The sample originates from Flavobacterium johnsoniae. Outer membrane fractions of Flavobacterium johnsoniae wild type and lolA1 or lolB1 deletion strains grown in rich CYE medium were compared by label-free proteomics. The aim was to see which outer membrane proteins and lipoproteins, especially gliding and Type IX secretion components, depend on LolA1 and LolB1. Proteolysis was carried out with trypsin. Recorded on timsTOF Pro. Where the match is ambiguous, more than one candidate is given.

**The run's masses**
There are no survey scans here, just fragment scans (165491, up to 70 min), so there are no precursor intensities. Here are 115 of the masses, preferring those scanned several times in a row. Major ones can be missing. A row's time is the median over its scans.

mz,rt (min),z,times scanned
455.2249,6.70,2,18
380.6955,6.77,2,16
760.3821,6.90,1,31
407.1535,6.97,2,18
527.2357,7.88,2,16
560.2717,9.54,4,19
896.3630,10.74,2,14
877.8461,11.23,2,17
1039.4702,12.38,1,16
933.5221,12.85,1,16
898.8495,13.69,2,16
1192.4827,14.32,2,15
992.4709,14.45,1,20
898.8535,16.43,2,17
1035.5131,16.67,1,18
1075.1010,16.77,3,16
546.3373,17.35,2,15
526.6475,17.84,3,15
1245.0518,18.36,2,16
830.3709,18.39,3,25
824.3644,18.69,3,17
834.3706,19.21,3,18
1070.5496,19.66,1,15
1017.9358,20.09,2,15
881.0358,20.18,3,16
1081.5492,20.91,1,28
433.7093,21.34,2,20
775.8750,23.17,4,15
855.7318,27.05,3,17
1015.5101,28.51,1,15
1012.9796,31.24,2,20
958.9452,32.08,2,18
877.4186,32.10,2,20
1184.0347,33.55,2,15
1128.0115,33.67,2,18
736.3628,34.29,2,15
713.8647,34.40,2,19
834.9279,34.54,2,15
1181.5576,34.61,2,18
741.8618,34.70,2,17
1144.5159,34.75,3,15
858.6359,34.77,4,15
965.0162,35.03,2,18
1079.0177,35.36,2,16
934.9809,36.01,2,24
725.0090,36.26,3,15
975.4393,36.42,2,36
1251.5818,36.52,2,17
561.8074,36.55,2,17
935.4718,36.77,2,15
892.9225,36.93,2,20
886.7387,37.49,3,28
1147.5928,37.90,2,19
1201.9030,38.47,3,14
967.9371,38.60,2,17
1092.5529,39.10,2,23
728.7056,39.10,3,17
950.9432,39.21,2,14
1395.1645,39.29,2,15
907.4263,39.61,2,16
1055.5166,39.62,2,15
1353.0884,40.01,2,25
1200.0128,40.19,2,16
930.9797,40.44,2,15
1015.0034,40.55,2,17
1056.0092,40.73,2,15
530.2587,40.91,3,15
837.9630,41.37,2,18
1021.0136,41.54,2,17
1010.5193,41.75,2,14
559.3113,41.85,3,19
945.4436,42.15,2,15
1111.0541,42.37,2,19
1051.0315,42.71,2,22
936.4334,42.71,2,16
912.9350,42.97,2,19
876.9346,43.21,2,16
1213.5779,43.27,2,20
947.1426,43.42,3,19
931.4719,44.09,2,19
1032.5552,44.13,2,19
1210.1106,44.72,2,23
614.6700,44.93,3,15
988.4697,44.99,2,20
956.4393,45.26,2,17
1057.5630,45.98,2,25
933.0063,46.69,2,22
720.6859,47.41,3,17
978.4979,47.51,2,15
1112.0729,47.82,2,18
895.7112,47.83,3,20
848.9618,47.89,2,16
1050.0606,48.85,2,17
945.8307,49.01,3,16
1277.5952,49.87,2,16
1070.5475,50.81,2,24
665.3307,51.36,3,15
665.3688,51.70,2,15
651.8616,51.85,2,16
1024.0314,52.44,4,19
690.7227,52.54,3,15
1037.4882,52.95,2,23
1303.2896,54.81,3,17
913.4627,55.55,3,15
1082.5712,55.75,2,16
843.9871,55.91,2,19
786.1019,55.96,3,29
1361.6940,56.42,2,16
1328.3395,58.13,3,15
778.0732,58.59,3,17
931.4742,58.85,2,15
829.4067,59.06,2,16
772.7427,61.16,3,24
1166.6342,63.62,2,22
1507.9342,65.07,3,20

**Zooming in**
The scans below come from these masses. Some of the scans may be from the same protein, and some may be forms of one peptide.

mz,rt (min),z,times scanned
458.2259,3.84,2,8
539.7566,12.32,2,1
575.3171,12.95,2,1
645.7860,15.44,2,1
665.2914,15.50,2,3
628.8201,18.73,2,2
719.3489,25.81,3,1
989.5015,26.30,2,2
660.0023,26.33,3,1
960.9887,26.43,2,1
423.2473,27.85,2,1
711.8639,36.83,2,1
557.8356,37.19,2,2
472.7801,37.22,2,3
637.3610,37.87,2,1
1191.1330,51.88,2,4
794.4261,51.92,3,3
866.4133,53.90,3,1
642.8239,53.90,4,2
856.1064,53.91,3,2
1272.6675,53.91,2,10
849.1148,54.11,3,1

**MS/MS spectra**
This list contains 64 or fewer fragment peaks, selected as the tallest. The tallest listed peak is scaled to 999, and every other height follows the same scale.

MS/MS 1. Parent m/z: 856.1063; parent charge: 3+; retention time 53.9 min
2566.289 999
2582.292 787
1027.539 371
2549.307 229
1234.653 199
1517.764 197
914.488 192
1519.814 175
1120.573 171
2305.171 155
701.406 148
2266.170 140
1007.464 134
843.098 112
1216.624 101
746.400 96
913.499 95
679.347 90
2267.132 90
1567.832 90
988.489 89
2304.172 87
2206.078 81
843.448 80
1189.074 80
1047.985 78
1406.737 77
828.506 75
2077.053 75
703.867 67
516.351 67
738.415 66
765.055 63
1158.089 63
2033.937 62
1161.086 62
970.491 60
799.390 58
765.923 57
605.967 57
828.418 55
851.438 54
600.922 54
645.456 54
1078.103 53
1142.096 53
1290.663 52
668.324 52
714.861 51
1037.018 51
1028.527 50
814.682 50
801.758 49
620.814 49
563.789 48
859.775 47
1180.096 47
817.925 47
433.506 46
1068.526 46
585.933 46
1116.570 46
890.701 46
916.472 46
Possible peptides: no reliable match

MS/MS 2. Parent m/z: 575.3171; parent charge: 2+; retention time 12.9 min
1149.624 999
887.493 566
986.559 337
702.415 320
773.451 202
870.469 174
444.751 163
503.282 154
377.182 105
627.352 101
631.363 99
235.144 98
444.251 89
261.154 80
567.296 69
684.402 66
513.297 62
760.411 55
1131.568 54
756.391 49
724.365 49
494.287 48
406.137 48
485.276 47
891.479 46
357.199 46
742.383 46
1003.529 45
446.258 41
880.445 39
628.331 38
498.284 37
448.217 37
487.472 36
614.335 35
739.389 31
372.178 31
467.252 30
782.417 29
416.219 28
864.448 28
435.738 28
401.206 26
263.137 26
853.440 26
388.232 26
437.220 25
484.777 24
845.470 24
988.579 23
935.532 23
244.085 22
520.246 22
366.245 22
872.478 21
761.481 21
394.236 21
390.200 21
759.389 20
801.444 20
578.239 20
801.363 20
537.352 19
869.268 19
Possible peptides:
- YVNAAKIENK (confidence 0.99)
From: SusC-like TonB-dependent receptor (Fjoh_0403, A5FMY7)
Peak annotations:
m/z 261.15: y2+
m/z 390.20: y3+
m/z 503.28: y4+
m/z 702.42: y6+
m/z 773.45: y7+
m/z 887.49: y8+
m/z 444.25: y8++
m/z 986.56: y9+
m/z 263.14: b2+
m/z 377.18: b3+
m/z 448.22: b4+
m/z 1003.53: b9+
m/z 485.28: y4-H2O+
m/z 684.40: y6-H2O+
m/z 870.47: y8-NH3+
m/z 435.74: y8-NH3++
m/z 484.78: y9-H2O++
m/z 235.14: a2+
m/z 1149.62: prec+

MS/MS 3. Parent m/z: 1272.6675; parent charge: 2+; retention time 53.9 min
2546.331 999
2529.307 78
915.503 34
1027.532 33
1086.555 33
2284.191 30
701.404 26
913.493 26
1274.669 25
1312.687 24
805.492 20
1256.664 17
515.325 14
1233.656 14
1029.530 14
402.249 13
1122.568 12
Possible peptides:
- YVINTSTNNIIGNINPDWIGGIR (confidence 0.90)
From: SusC-like TonB-dependent receptor (Fjoh_0403, A5FMY7)
Peak annotations:
m/z 402.25: y4+
m/z 515.33: y5+
m/z 701.40: y6+
m/z 913.49: y8+
m/z 1027.53: y9+
m/z 1233.66: b11+

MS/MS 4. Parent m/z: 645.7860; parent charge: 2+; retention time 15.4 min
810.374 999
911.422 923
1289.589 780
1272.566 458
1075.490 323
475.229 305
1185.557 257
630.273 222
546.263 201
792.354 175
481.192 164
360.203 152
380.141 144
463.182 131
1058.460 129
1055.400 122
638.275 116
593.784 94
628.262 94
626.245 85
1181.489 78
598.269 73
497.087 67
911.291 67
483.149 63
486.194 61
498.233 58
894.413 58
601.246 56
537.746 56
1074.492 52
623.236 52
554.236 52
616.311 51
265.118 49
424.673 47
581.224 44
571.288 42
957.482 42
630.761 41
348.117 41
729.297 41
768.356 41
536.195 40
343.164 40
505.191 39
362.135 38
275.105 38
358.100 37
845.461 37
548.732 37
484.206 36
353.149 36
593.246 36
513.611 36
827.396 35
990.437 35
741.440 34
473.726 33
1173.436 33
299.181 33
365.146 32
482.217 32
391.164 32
Possible peptides:
- TDYTYTADGQR (confidence 0.99)
From: SusC-like TonB-dependent receptor (Fjoh_0403, A5FMY7)
Peak annotations:
m/z 360.20: y3+
m/z 475.23: y4+
m/z 546.26: y5+
m/z 810.37: y7+
m/z 911.42: y8+
m/z 1074.49: y9+
m/z 537.75: y9++
m/z 380.14: b3+
m/z 481.19: b4+
m/z 265.12: y5-NH3++
m/z 792.35: y7-H2O+
m/z 362.14: b3-H2O+
m/z 463.18: b4-H2O+
m/z 626.25: b5-H2O+

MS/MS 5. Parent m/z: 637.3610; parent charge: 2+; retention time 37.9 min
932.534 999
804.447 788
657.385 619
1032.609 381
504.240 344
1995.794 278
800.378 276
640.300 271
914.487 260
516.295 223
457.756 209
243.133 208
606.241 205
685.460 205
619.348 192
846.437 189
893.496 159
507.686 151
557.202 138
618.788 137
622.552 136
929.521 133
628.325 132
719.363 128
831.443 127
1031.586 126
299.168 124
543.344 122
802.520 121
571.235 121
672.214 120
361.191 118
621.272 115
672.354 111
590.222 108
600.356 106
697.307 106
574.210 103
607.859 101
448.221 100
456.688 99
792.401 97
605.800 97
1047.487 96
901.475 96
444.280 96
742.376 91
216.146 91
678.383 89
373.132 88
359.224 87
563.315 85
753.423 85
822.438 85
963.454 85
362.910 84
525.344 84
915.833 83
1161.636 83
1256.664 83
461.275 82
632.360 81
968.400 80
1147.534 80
Possible peptides:
- IEVQFNVTPVK (confidence 0.99)
From: SusC-like TonB-dependent receptor (Fjoh_0403, A5FMY7)
Peak annotations:
m/z 444.28: y4+
m/z 543.34: y5+
m/z 657.39: y6+
m/z 804.45: y7+
m/z 932.53: y8+
m/z 1031.59: y9+
m/z 516.30: y9++
m/z 243.13: b2+
m/z 525.34: y5-H2O+
m/z 457.76: y8-H2O++
m/z 504.24: int EVQF

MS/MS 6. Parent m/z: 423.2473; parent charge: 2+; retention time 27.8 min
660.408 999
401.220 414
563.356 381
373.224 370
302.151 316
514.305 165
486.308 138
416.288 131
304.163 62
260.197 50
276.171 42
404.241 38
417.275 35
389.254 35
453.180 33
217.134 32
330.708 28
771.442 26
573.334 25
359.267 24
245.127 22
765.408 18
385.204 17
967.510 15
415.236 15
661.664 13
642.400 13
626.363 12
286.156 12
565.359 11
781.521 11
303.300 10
Possible peptides:
- GQPFGVIK (confidence 0.50)
- GQPFGVLK (confidence 0.50)
The sequence fits with Ile and with Leu.
From: SusC-like TonB-dependent receptor (Fjoh_0403, A5FMY7)
Peak annotations for the leading candidate:
m/z 260.20: y2+
m/z 359.27: y3+
m/z 416.29: y4+
m/z 563.36: y5+
m/z 660.41: y6+
m/z 330.71: y6++
m/z 771.44: y7-NH3+
m/z 217.13: int PF-CO
m/z 245.13: int PF
m/z 302.15: int PFG
m/z 401.22: int PFGV
m/z 514.31: int PFGVI

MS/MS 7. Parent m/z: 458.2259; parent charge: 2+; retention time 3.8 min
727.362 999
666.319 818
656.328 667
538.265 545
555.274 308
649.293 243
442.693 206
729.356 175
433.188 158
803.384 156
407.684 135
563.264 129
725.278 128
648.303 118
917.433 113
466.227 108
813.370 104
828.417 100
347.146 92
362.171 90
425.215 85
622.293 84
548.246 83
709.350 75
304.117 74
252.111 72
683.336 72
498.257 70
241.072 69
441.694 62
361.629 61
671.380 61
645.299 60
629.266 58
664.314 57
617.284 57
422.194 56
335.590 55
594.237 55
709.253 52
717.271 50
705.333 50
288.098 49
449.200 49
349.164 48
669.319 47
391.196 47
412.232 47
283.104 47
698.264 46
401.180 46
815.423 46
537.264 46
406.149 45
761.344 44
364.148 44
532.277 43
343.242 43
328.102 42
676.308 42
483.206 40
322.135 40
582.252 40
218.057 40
Possible peptides:
- STATGYTSK (confidence 0.99)
From: SusC-like TonB-dependent receptor (Fjoh_0403, A5FMY7)
Peak annotations:
m/z 498.26: y4+
m/z 555.27: y5+
m/z 656.33: y6+
m/z 727.36: y7+
m/z 828.42: y8+
m/z 537.26: y5-H2O+
m/z 709.35: y7-H2O+

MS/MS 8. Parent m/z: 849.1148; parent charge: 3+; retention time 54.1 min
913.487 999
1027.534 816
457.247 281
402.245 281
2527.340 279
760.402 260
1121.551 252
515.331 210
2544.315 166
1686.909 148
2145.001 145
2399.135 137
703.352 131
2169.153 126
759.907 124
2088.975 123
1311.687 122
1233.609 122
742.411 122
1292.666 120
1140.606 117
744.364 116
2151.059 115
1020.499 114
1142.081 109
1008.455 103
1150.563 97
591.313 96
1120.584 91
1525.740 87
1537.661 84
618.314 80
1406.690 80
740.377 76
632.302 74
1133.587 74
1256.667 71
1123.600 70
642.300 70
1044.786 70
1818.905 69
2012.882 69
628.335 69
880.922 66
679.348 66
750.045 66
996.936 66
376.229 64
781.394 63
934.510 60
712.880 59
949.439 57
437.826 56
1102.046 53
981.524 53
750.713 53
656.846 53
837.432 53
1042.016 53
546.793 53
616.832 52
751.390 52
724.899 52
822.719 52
Possible peptides:
- YVINTSTNN[+0.9840]IIGNINPDWIGGIR (confidence 0.50)
- YVINTSTN[+0.9840]NIIGNINPDWIGGIR (confidence 0.45)
Too few site-determining ions to place the modification firmly.
From: SusC-like TonB-dependent receptor (Fjoh_0403, A5FMY7)
Peak annotations for the leading candidate:
m/z 402.25: y4+
m/z 515.33: y5+
m/z 913.49: y8+
m/z 457.25: y8++
m/z 1027.53: y9+
m/z 1140.61: y10+
m/z 1311.69: y12+
m/z 712.88: y13++
m/z 1142.08: y21++
m/z 376.23: b3+
m/z 591.31: b5+
m/z 1008.46: b9+
m/z 1121.55: b10+
m/z 1123.60: y10-NH3+
m/z 1133.59: y21-NH3++

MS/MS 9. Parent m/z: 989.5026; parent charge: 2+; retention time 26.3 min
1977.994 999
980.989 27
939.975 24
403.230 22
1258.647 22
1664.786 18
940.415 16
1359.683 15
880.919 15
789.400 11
Possible peptides:
- VPYSTATGYTSK[+57.0215]YVNAAK (confidence 0.35)
- another sequence or form (confidence 0.65)
From: SusC-like TonB-dependent receptor (Fjoh_0403, A5FMY7), if the peptide is right
Peak annotations:
m/z 403.23: y4+
m/z 1258.65: y11+
m/z 1359.68: y12+
m/z 939.98: y17++
m/z 880.92: b16++
m/z 980.99: prec-NH3++
m/z 1977.99: prec+

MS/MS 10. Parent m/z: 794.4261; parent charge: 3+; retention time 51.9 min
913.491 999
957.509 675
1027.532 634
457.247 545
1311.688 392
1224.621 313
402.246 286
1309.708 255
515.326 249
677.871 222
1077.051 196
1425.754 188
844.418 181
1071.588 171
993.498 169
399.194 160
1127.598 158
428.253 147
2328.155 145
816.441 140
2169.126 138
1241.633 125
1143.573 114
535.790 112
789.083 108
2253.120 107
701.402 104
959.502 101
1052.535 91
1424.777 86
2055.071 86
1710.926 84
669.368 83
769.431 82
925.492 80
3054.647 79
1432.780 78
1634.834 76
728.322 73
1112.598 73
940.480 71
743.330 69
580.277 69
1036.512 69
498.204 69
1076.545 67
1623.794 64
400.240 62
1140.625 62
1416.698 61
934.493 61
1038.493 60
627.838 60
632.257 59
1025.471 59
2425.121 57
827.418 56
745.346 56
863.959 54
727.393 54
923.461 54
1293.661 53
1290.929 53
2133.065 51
Relative to scan 3, the neutral mass is about 163.06 Da lighter. Recurring here: scan 3's y4+, y5+, y6+, y8+ and y9+.
Possible peptides:
- VINTSTNNIIGNINPDWIGGIR (confidence 0.99)
From: SusC-like TonB-dependent receptor (Fjoh_0403, A5FMY7)
Peak annotations:
m/z 402.25: y4+
m/z 515.33: y5+
m/z 701.40: y6+
m/z 816.44: y7+
m/z 913.49: y8+
m/z 457.25: y8++
m/z 1027.53: y9+
m/z 1140.63: y10+
m/z 627.84: y11++
m/z 1311.69: y12+
m/z 1424.78: y13+
m/z 769.43: y14++
m/z 2055.07: y19+
m/z 2169.13: y20+
m/z 428.25: b4+
m/z 844.42: b8+
m/z 957.51: b9+
m/z 1127.60: b11+
m/z 1241.63: b12+
m/z 1293.66: y12-H2O+
m/z 1634.83: y15-NH3+
m/z 925.49: y17-NH3++
m/z 1076.55: y20-NH3++
m/z 940.48: b9-NH3+
m/z 1224.62: b12-NH3+

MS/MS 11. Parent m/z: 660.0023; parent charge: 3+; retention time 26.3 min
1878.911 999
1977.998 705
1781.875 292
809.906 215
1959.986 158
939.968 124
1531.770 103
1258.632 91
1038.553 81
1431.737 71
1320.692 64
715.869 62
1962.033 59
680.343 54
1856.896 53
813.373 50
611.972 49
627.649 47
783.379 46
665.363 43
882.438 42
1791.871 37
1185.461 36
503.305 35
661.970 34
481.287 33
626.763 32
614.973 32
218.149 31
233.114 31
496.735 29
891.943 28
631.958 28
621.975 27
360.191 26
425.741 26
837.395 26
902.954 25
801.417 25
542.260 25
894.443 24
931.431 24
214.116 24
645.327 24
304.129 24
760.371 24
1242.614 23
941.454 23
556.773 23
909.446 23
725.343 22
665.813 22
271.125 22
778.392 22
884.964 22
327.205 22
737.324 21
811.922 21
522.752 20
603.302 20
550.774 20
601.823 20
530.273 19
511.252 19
Possible peptides:
- VPYSTATGYTSK[+57.0215]YVNAAK (confidence 0.90)
From: SusC-like TonB-dependent receptor (Fjoh_0403, A5FMY7)
Peak annotations:
m/z 218.15: y2+
m/z 665.36: y6+
m/z 425.74: y7++
m/z 1038.55: y9+
m/z 1258.63: y11+
m/z 680.34: y12++
m/z 715.87: y13++
m/z 1531.77: y14+
m/z 809.91: y15++
m/z 1781.88: y16+
m/z 1878.91: y17+
m/z 939.97: y17++
m/z 360.19: b3+
m/z 882.44: y16-H2O++
m/z 214.12: int VN

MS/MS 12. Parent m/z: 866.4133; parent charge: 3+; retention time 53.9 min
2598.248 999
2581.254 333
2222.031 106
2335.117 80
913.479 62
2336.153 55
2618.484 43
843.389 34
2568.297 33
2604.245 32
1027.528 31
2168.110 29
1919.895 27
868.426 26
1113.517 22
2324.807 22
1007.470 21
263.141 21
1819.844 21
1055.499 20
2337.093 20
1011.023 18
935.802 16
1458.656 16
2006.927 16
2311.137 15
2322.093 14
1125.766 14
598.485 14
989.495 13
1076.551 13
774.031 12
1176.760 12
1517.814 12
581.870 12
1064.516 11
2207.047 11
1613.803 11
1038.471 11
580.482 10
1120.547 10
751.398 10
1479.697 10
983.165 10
Possible peptides:
- YVINTSTNNIIGNINPDWIGGIR plus an iron(III) ion in place of three protons (+52.911 Da), site not determined (confidence 0.30)
- another sequence or form (confidence 0.70)
From: SusC-like TonB-dependent receptor (Fjoh_0403, A5FMY7), if the peptide is right
Peak annotations:
m/z 1919.90: y17+
m/z 2006.93: y18+
m/z 2222.03: y20+
m/z 2335.12: y21+
m/z 263.14: b2+
m/z 1007.47: b9+
m/z 1120.55: b10+
m/z 1517.81: b14+
m/z 1613.80: b15-H2O+

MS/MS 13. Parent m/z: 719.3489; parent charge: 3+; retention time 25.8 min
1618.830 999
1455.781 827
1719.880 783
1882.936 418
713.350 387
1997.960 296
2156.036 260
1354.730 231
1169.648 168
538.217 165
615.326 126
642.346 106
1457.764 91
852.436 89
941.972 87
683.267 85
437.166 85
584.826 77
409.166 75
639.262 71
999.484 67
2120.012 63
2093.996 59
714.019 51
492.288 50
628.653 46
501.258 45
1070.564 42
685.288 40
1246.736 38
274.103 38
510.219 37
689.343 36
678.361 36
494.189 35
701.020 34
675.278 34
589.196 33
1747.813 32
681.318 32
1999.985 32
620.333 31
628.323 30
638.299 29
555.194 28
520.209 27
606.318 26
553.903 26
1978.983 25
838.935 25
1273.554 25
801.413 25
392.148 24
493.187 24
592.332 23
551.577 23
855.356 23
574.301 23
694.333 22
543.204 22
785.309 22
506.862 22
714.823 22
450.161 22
Possible peptides:
- GTDYTYTADGQRVINPATGR (confidence 0.99)
From: SusC-like TonB-dependent receptor (Fjoh_0403, A5FMY7)
Peak annotations:
m/z 615.33: y6+
m/z 492.29: y9++
m/z 584.83: y11++
m/z 642.35: y12++
m/z 1354.73: y13+
m/z 1455.78: y14+
m/z 1618.83: y15+
m/z 1719.88: y16+
m/z 1882.94: y17+
m/z 941.97: y17++
m/z 1997.96: y18+
m/z 999.48: y18++
m/z 274.10: b3+
m/z 437.17: b4+
m/z 538.22: b5+
m/z 714.82: b13++
m/z 801.41: y15-NH3++
m/z 520.21: b5-H2O+
m/z 683.27: b6-H2O+
m/z 855.36: b8-H2O+
m/z 510.22: a5+
m/z 713.35: prec-H2O+++
m/z 2156.04: prec+
m/z 543.20: int DYTY

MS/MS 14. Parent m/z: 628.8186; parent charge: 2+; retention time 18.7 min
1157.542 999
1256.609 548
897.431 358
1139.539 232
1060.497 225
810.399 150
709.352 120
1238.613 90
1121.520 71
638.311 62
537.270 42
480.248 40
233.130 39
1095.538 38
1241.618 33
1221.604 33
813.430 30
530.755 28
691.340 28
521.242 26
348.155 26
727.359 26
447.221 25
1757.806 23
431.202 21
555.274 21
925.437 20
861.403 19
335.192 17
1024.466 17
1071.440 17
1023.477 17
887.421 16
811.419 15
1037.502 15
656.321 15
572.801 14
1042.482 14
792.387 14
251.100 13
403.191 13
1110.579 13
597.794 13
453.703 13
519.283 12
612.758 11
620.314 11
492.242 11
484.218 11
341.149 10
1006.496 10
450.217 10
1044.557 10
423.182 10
Possible peptides: no confident match

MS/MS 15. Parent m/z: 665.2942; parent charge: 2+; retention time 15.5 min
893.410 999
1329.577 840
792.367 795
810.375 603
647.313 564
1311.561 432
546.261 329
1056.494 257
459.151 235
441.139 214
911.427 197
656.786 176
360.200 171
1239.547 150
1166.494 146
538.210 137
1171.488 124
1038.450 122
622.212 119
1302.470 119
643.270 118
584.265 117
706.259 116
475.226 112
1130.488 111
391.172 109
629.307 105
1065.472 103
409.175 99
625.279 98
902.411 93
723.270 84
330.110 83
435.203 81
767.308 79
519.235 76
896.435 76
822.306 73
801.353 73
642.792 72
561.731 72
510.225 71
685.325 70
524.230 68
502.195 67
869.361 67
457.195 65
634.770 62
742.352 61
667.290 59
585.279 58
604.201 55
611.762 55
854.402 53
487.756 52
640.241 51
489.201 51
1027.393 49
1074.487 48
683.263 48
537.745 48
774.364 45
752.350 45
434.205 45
Possible peptides: not identified

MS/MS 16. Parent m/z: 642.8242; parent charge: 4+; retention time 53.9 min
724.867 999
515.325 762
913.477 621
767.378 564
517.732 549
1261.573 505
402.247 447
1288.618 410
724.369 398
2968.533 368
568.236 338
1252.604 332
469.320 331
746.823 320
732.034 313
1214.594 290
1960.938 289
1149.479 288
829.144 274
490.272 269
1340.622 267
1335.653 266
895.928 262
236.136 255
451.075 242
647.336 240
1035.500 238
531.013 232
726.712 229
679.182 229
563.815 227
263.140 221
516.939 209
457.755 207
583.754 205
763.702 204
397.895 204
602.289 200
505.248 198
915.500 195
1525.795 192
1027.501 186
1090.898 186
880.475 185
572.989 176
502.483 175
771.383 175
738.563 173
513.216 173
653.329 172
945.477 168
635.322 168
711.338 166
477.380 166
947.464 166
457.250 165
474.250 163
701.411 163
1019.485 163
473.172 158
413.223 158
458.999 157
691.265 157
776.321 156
Possible peptides: unidentified

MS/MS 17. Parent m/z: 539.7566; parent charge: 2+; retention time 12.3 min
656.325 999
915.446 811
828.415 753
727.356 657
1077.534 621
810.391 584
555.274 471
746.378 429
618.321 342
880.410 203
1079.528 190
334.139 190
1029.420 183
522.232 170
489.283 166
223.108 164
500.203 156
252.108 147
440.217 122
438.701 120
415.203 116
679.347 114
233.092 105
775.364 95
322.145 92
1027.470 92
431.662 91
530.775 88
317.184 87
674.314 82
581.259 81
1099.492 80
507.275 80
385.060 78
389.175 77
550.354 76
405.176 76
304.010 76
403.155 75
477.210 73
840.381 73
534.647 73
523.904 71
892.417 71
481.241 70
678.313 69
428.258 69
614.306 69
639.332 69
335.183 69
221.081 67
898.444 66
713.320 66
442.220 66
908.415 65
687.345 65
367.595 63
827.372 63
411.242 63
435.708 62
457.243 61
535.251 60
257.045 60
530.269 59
Compared with scan 7, this peptide measures about 163.06 Da heavier. Recurring here: scan 7's y5+, y6+, y7+ and y8+.
Possible peptides:
- YSTATGYTSK (confidence 0.99)
From: SusC-like TonB-dependent receptor (Fjoh_0403, A5FMY7)
Peak annotations:
m/z 555.27: y5+
m/z 656.33: y6+
m/z 727.36: y7+
m/z 828.42: y8+
m/z 915.45: y9+
m/z 581.26: b6+
m/z 317.18: y3-H2O+
m/z 810.39: y8-H2O+
m/z 233.09: b2-H2O+
m/z 334.14: b3-H2O+
m/z 405.18: b4-H2O+
m/z 827.37: b8-H2O+
m/z 223.11: a2+

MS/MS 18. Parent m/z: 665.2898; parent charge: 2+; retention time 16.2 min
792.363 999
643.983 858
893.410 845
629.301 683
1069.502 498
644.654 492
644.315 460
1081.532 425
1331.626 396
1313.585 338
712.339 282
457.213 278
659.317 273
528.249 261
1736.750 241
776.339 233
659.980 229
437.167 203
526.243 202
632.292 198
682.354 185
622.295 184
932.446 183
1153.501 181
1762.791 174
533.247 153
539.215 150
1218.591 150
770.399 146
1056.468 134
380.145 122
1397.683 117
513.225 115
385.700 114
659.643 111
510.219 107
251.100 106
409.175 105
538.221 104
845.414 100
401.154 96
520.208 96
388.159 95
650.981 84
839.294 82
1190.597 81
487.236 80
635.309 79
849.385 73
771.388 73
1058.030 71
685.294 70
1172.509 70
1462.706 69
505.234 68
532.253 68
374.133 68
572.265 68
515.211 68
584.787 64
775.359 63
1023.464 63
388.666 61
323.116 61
Compared with scan 13, the neutral mass is about 826.46 Da lighter. The peaks in common include that scan's b4+ and b5+. Moved by the same mass: scan 13's y15+ to 792.36 (y7+ here), y16+ to 893.41 (y8+ here), y17+ to 1056.47 (y9+ here).
Possible peptides:
- GTDYTYTAD[-18.0106]GQR (confidence 0.85)
- another sequence or form (confidence 0.15)
From: SusC-like TonB-dependent receptor (Fjoh_0403, A5FMY7)
Peak annotations:
m/z 457.21: y4+
m/z 528.25: y5+
m/z 629.30: y6+
m/z 792.36: y7+
m/z 893.41: y8+
m/z 1056.47: y9+
m/z 437.17: b4+
m/z 538.22: b5+
m/z 1153.50: y10-H2O+
m/z 520.21: b5-H2O+
m/z 510.22: a5+
m/z 380.15: int TDY

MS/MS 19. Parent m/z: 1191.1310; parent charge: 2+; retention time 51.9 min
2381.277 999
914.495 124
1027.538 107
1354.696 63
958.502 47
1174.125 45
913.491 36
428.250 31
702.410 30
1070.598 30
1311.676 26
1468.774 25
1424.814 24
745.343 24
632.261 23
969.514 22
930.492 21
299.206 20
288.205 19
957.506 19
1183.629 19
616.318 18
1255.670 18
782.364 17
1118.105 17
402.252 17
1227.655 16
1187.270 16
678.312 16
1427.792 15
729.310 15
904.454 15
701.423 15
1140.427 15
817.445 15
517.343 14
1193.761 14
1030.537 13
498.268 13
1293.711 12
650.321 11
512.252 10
Same neutral mass as scan 10, at another charge and at about the same time. Shared peaks include scan 10's b4+, b9+, y4+, y8+, y9+ and y12+.
Possible peptides:
- VINTSTNNIIGNINPDWIGGIR (confidence 0.90)
From: SusC-like TonB-dependent receptor (Fjoh_0403, A5FMY7)
Peak annotations:
m/z 288.21: y2+
m/z 402.25: y4+
m/z 701.42: y6+
m/z 913.49: y8+
m/z 1027.54: y9+
m/z 1311.68: y12+
m/z 428.25: b4+
m/z 616.32: b6+
m/z 957.51: b9+
m/z 1070.60: b10+
m/z 1468.77: b14+
m/z 817.45: y15-H2O++
m/z 498.27: b5-NH3+
m/z 299.21: a3+
m/z 2381.28: prec+

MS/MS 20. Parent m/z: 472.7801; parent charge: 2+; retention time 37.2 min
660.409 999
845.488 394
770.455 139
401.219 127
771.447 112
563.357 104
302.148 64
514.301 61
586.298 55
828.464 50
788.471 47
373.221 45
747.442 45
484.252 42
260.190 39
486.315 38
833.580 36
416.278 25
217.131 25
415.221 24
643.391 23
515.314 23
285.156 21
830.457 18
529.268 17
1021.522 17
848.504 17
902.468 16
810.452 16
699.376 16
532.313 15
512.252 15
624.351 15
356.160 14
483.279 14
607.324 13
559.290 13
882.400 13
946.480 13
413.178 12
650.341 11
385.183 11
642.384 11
Possible peptides:
- VGQPFGVLK (confidence 0.99)
From: SusC-like TonB-dependent receptor (Fjoh_0403, A5FMY7)
Peak annotations:
m/z 563.36: y5+
m/z 660.41: y6+
m/z 788.47: y7+
m/z 845.49: y8+
m/z 285.16: b3+
m/z 586.30: b6+
m/z 771.45: y7-NH3+
m/z 828.46: y8-NH3+
m/z 512.25: b5-NH3+
m/z 302.15: int PFG
m/z 401.22: int PFGV
m/z 514.30: int PFGVL

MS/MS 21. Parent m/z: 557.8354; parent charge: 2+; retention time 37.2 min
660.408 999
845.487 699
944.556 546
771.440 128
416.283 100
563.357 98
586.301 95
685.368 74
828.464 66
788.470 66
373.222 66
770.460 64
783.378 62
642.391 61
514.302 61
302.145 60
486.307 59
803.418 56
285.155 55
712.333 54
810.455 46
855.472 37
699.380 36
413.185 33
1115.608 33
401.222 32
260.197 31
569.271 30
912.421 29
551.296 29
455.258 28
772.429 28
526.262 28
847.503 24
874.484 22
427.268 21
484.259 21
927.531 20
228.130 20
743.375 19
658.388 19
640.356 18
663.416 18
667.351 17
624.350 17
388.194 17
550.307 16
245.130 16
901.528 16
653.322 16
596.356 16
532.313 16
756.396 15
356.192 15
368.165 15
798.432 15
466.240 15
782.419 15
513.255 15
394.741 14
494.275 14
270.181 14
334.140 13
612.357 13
Compared with scan 20, the neutral mass is about 170.11 Da heavier. Recurring here: scan 20's y5+, y6+, y7+ and y8+. Moved by the same mass: that scan's b3+ to 455.26 (b5+ here), b6+ to 756.40 (b8+ here).
Possible peptides:
- AVVGQPFGVLK (confidence 0.99)
From: SusC-like TonB-dependent receptor (Fjoh_0403, A5FMY7)
Peak annotations:
m/z 260.20: y2+
m/z 416.28: y4+
m/z 563.36: y5+
m/z 660.41: y6+
m/z 788.47: y7+
m/z 394.74: y7++
m/z 845.49: y8+
m/z 944.56: y9+
m/z 270.18: b3+
m/z 455.26: b5+
m/z 699.38: b7+
m/z 756.40: b8+
m/z 855.47: b9+
m/z 771.44: y7-NH3+
m/z 828.46: y8-NH3+
m/z 927.53: y9-NH3+
m/z 427.27: a5+
m/z 245.13: int PF
m/z 285.16: int VGQ
m/z 514.30: int PFGVL

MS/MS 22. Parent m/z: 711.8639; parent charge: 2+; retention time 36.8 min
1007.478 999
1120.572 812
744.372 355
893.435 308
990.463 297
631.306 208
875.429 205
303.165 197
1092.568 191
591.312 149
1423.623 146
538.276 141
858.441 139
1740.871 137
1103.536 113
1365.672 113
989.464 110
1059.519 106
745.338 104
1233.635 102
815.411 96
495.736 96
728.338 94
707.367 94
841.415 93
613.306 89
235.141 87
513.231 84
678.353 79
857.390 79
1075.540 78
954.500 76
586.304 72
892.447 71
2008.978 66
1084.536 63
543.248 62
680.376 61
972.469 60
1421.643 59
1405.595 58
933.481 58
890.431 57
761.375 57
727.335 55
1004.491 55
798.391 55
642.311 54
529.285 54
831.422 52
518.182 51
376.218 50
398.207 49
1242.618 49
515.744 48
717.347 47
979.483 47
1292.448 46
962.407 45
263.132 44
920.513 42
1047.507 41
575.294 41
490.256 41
Possible peptides:
- YVINTSTNNIIGN (confidence 0.99)
From: SusC-like TonB-dependent receptor (Fjoh_0403, A5FMY7)
Peak annotations:
m/z 303.17: y3+
m/z 933.48: y9+
m/z 1047.51: y10+
m/z 376.22: b3+
m/z 591.31: b5+
m/z 678.35: b6+
m/z 893.44: b8+
m/z 1007.48: b9+
m/z 1120.57: b10+
m/z 1233.64: b11+
m/z 1242.62: y12-NH3+
m/z 761.38: b7-H2O+
m/z 875.43: b8-H2O+
m/z 989.46: b9-H2O+
m/z 990.46: b9-NH3+
m/z 1103.54: b10-NH3+
m/z 235.14: a2+
m/z 979.48: a9+
m/z 1092.57: a10+

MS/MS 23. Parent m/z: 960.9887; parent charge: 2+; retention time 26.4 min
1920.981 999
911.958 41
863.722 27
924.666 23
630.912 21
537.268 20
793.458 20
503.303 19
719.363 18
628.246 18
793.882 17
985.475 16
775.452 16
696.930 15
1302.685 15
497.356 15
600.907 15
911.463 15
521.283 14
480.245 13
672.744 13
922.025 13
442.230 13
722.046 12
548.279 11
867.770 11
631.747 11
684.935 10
Possible peptides:
- VPYSTATGYTSKYVNAAK (confidence 0.60)
- another sequence or form (confidence 0.40)
From: SusC-like TonB-dependent receptor (Fjoh_0403, A5FMY7), if the peptide is right
Peak annotations:
m/z 793.46: y7+
m/z 1302.69: y12+
m/z 911.46: y17++
m/z 548.28: b5+
m/z 1920.98: prec+

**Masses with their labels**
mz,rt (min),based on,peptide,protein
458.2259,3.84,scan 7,STATGYTSK,SusC-like TonB-dependent receptor (A5FMY7)
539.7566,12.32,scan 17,YSTATGYTSK,SusC-like TonB-dependent receptor (A5FMY7)
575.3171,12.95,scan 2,YVNAAKIENK,SusC-like TonB-dependent receptor (A5FMY7)
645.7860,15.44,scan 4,TDYTYTADGQR,SusC-like TonB-dependent receptor (A5FMY7)
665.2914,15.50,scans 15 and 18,GTDYTYTAD[-18.0106]GQR,SusC-like TonB-dependent receptor (A5FMY7)
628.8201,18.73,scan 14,unlabelled,-
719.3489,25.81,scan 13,GTDYTYTADGQRVINPATGR,SusC-like TonB-dependent receptor (A5FMY7)
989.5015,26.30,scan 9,VPYSTATGYTSK[+57.0215]YVNAAK (only a guess),"SusC-like TonB-dependent receptor (A5FMY7), if the peptide is right"
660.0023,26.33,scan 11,VPYSTATGYTSK[+57.0215]YVNAAK,SusC-like TonB-dependent receptor (A5FMY7)
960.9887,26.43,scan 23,VPYSTATGYTSKYVNAAK (uncertain),"SusC-like TonB-dependent receptor (A5FMY7), if the peptide is right"
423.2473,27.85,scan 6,GQPFGVIK (I or L uncertain),SusC-like TonB-dependent receptor (A5FMY7)
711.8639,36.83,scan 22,YVINTSTNNIIGN,SusC-like TonB-dependent receptor (A5FMY7)
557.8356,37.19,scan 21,AVVGQPFGVLK,SusC-like TonB-dependent receptor (A5FMY7)
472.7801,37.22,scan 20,VGQPFGVLK,SusC-like TonB-dependent receptor (A5FMY7)
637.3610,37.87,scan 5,IEVQFNVTPVK,SusC-like TonB-dependent receptor (A5FMY7)
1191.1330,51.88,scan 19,VINTSTNNIIGNINPDWIGGIR,SusC-like TonB-dependent receptor (A5FMY7)
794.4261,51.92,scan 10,VINTSTNNIIGNINPDWIGGIR,SusC-like TonB-dependent receptor (A5FMY7)
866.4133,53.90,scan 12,YVINTSTNNIIGNINPDWIGGIR with an iron(III) ion in place of three protons (+52.911 Da); the site is not settled (only a guess),"SusC-like TonB-dependent receptor (A5FMY7), if the peptide is right"
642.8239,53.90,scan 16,unlabelled,-
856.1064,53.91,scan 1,unlabelled,-
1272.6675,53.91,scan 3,YVINTSTNNIIGNINPDWIGGIR,SusC-like TonB-dependent receptor (A5FMY7)
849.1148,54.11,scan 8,YVINTSTNN[+0.9840]IIGNINPDWIGGIR (site uncertain),SusC-like TonB-dependent receptor (A5FMY7)

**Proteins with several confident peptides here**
- Scans 2, 3, 4, 5, 6, 7, 8, 10, 11, 13, 17, 18, 19, 20, 21 and 22: 14 peptides of SusC-like TonB-dependent receptor (Fjoh_0403, A5FMY7). These scans cover residues 776-797, 799-809 and 851-904 of its 1083 residues. Scans 9, 12 and 23 may belong here too.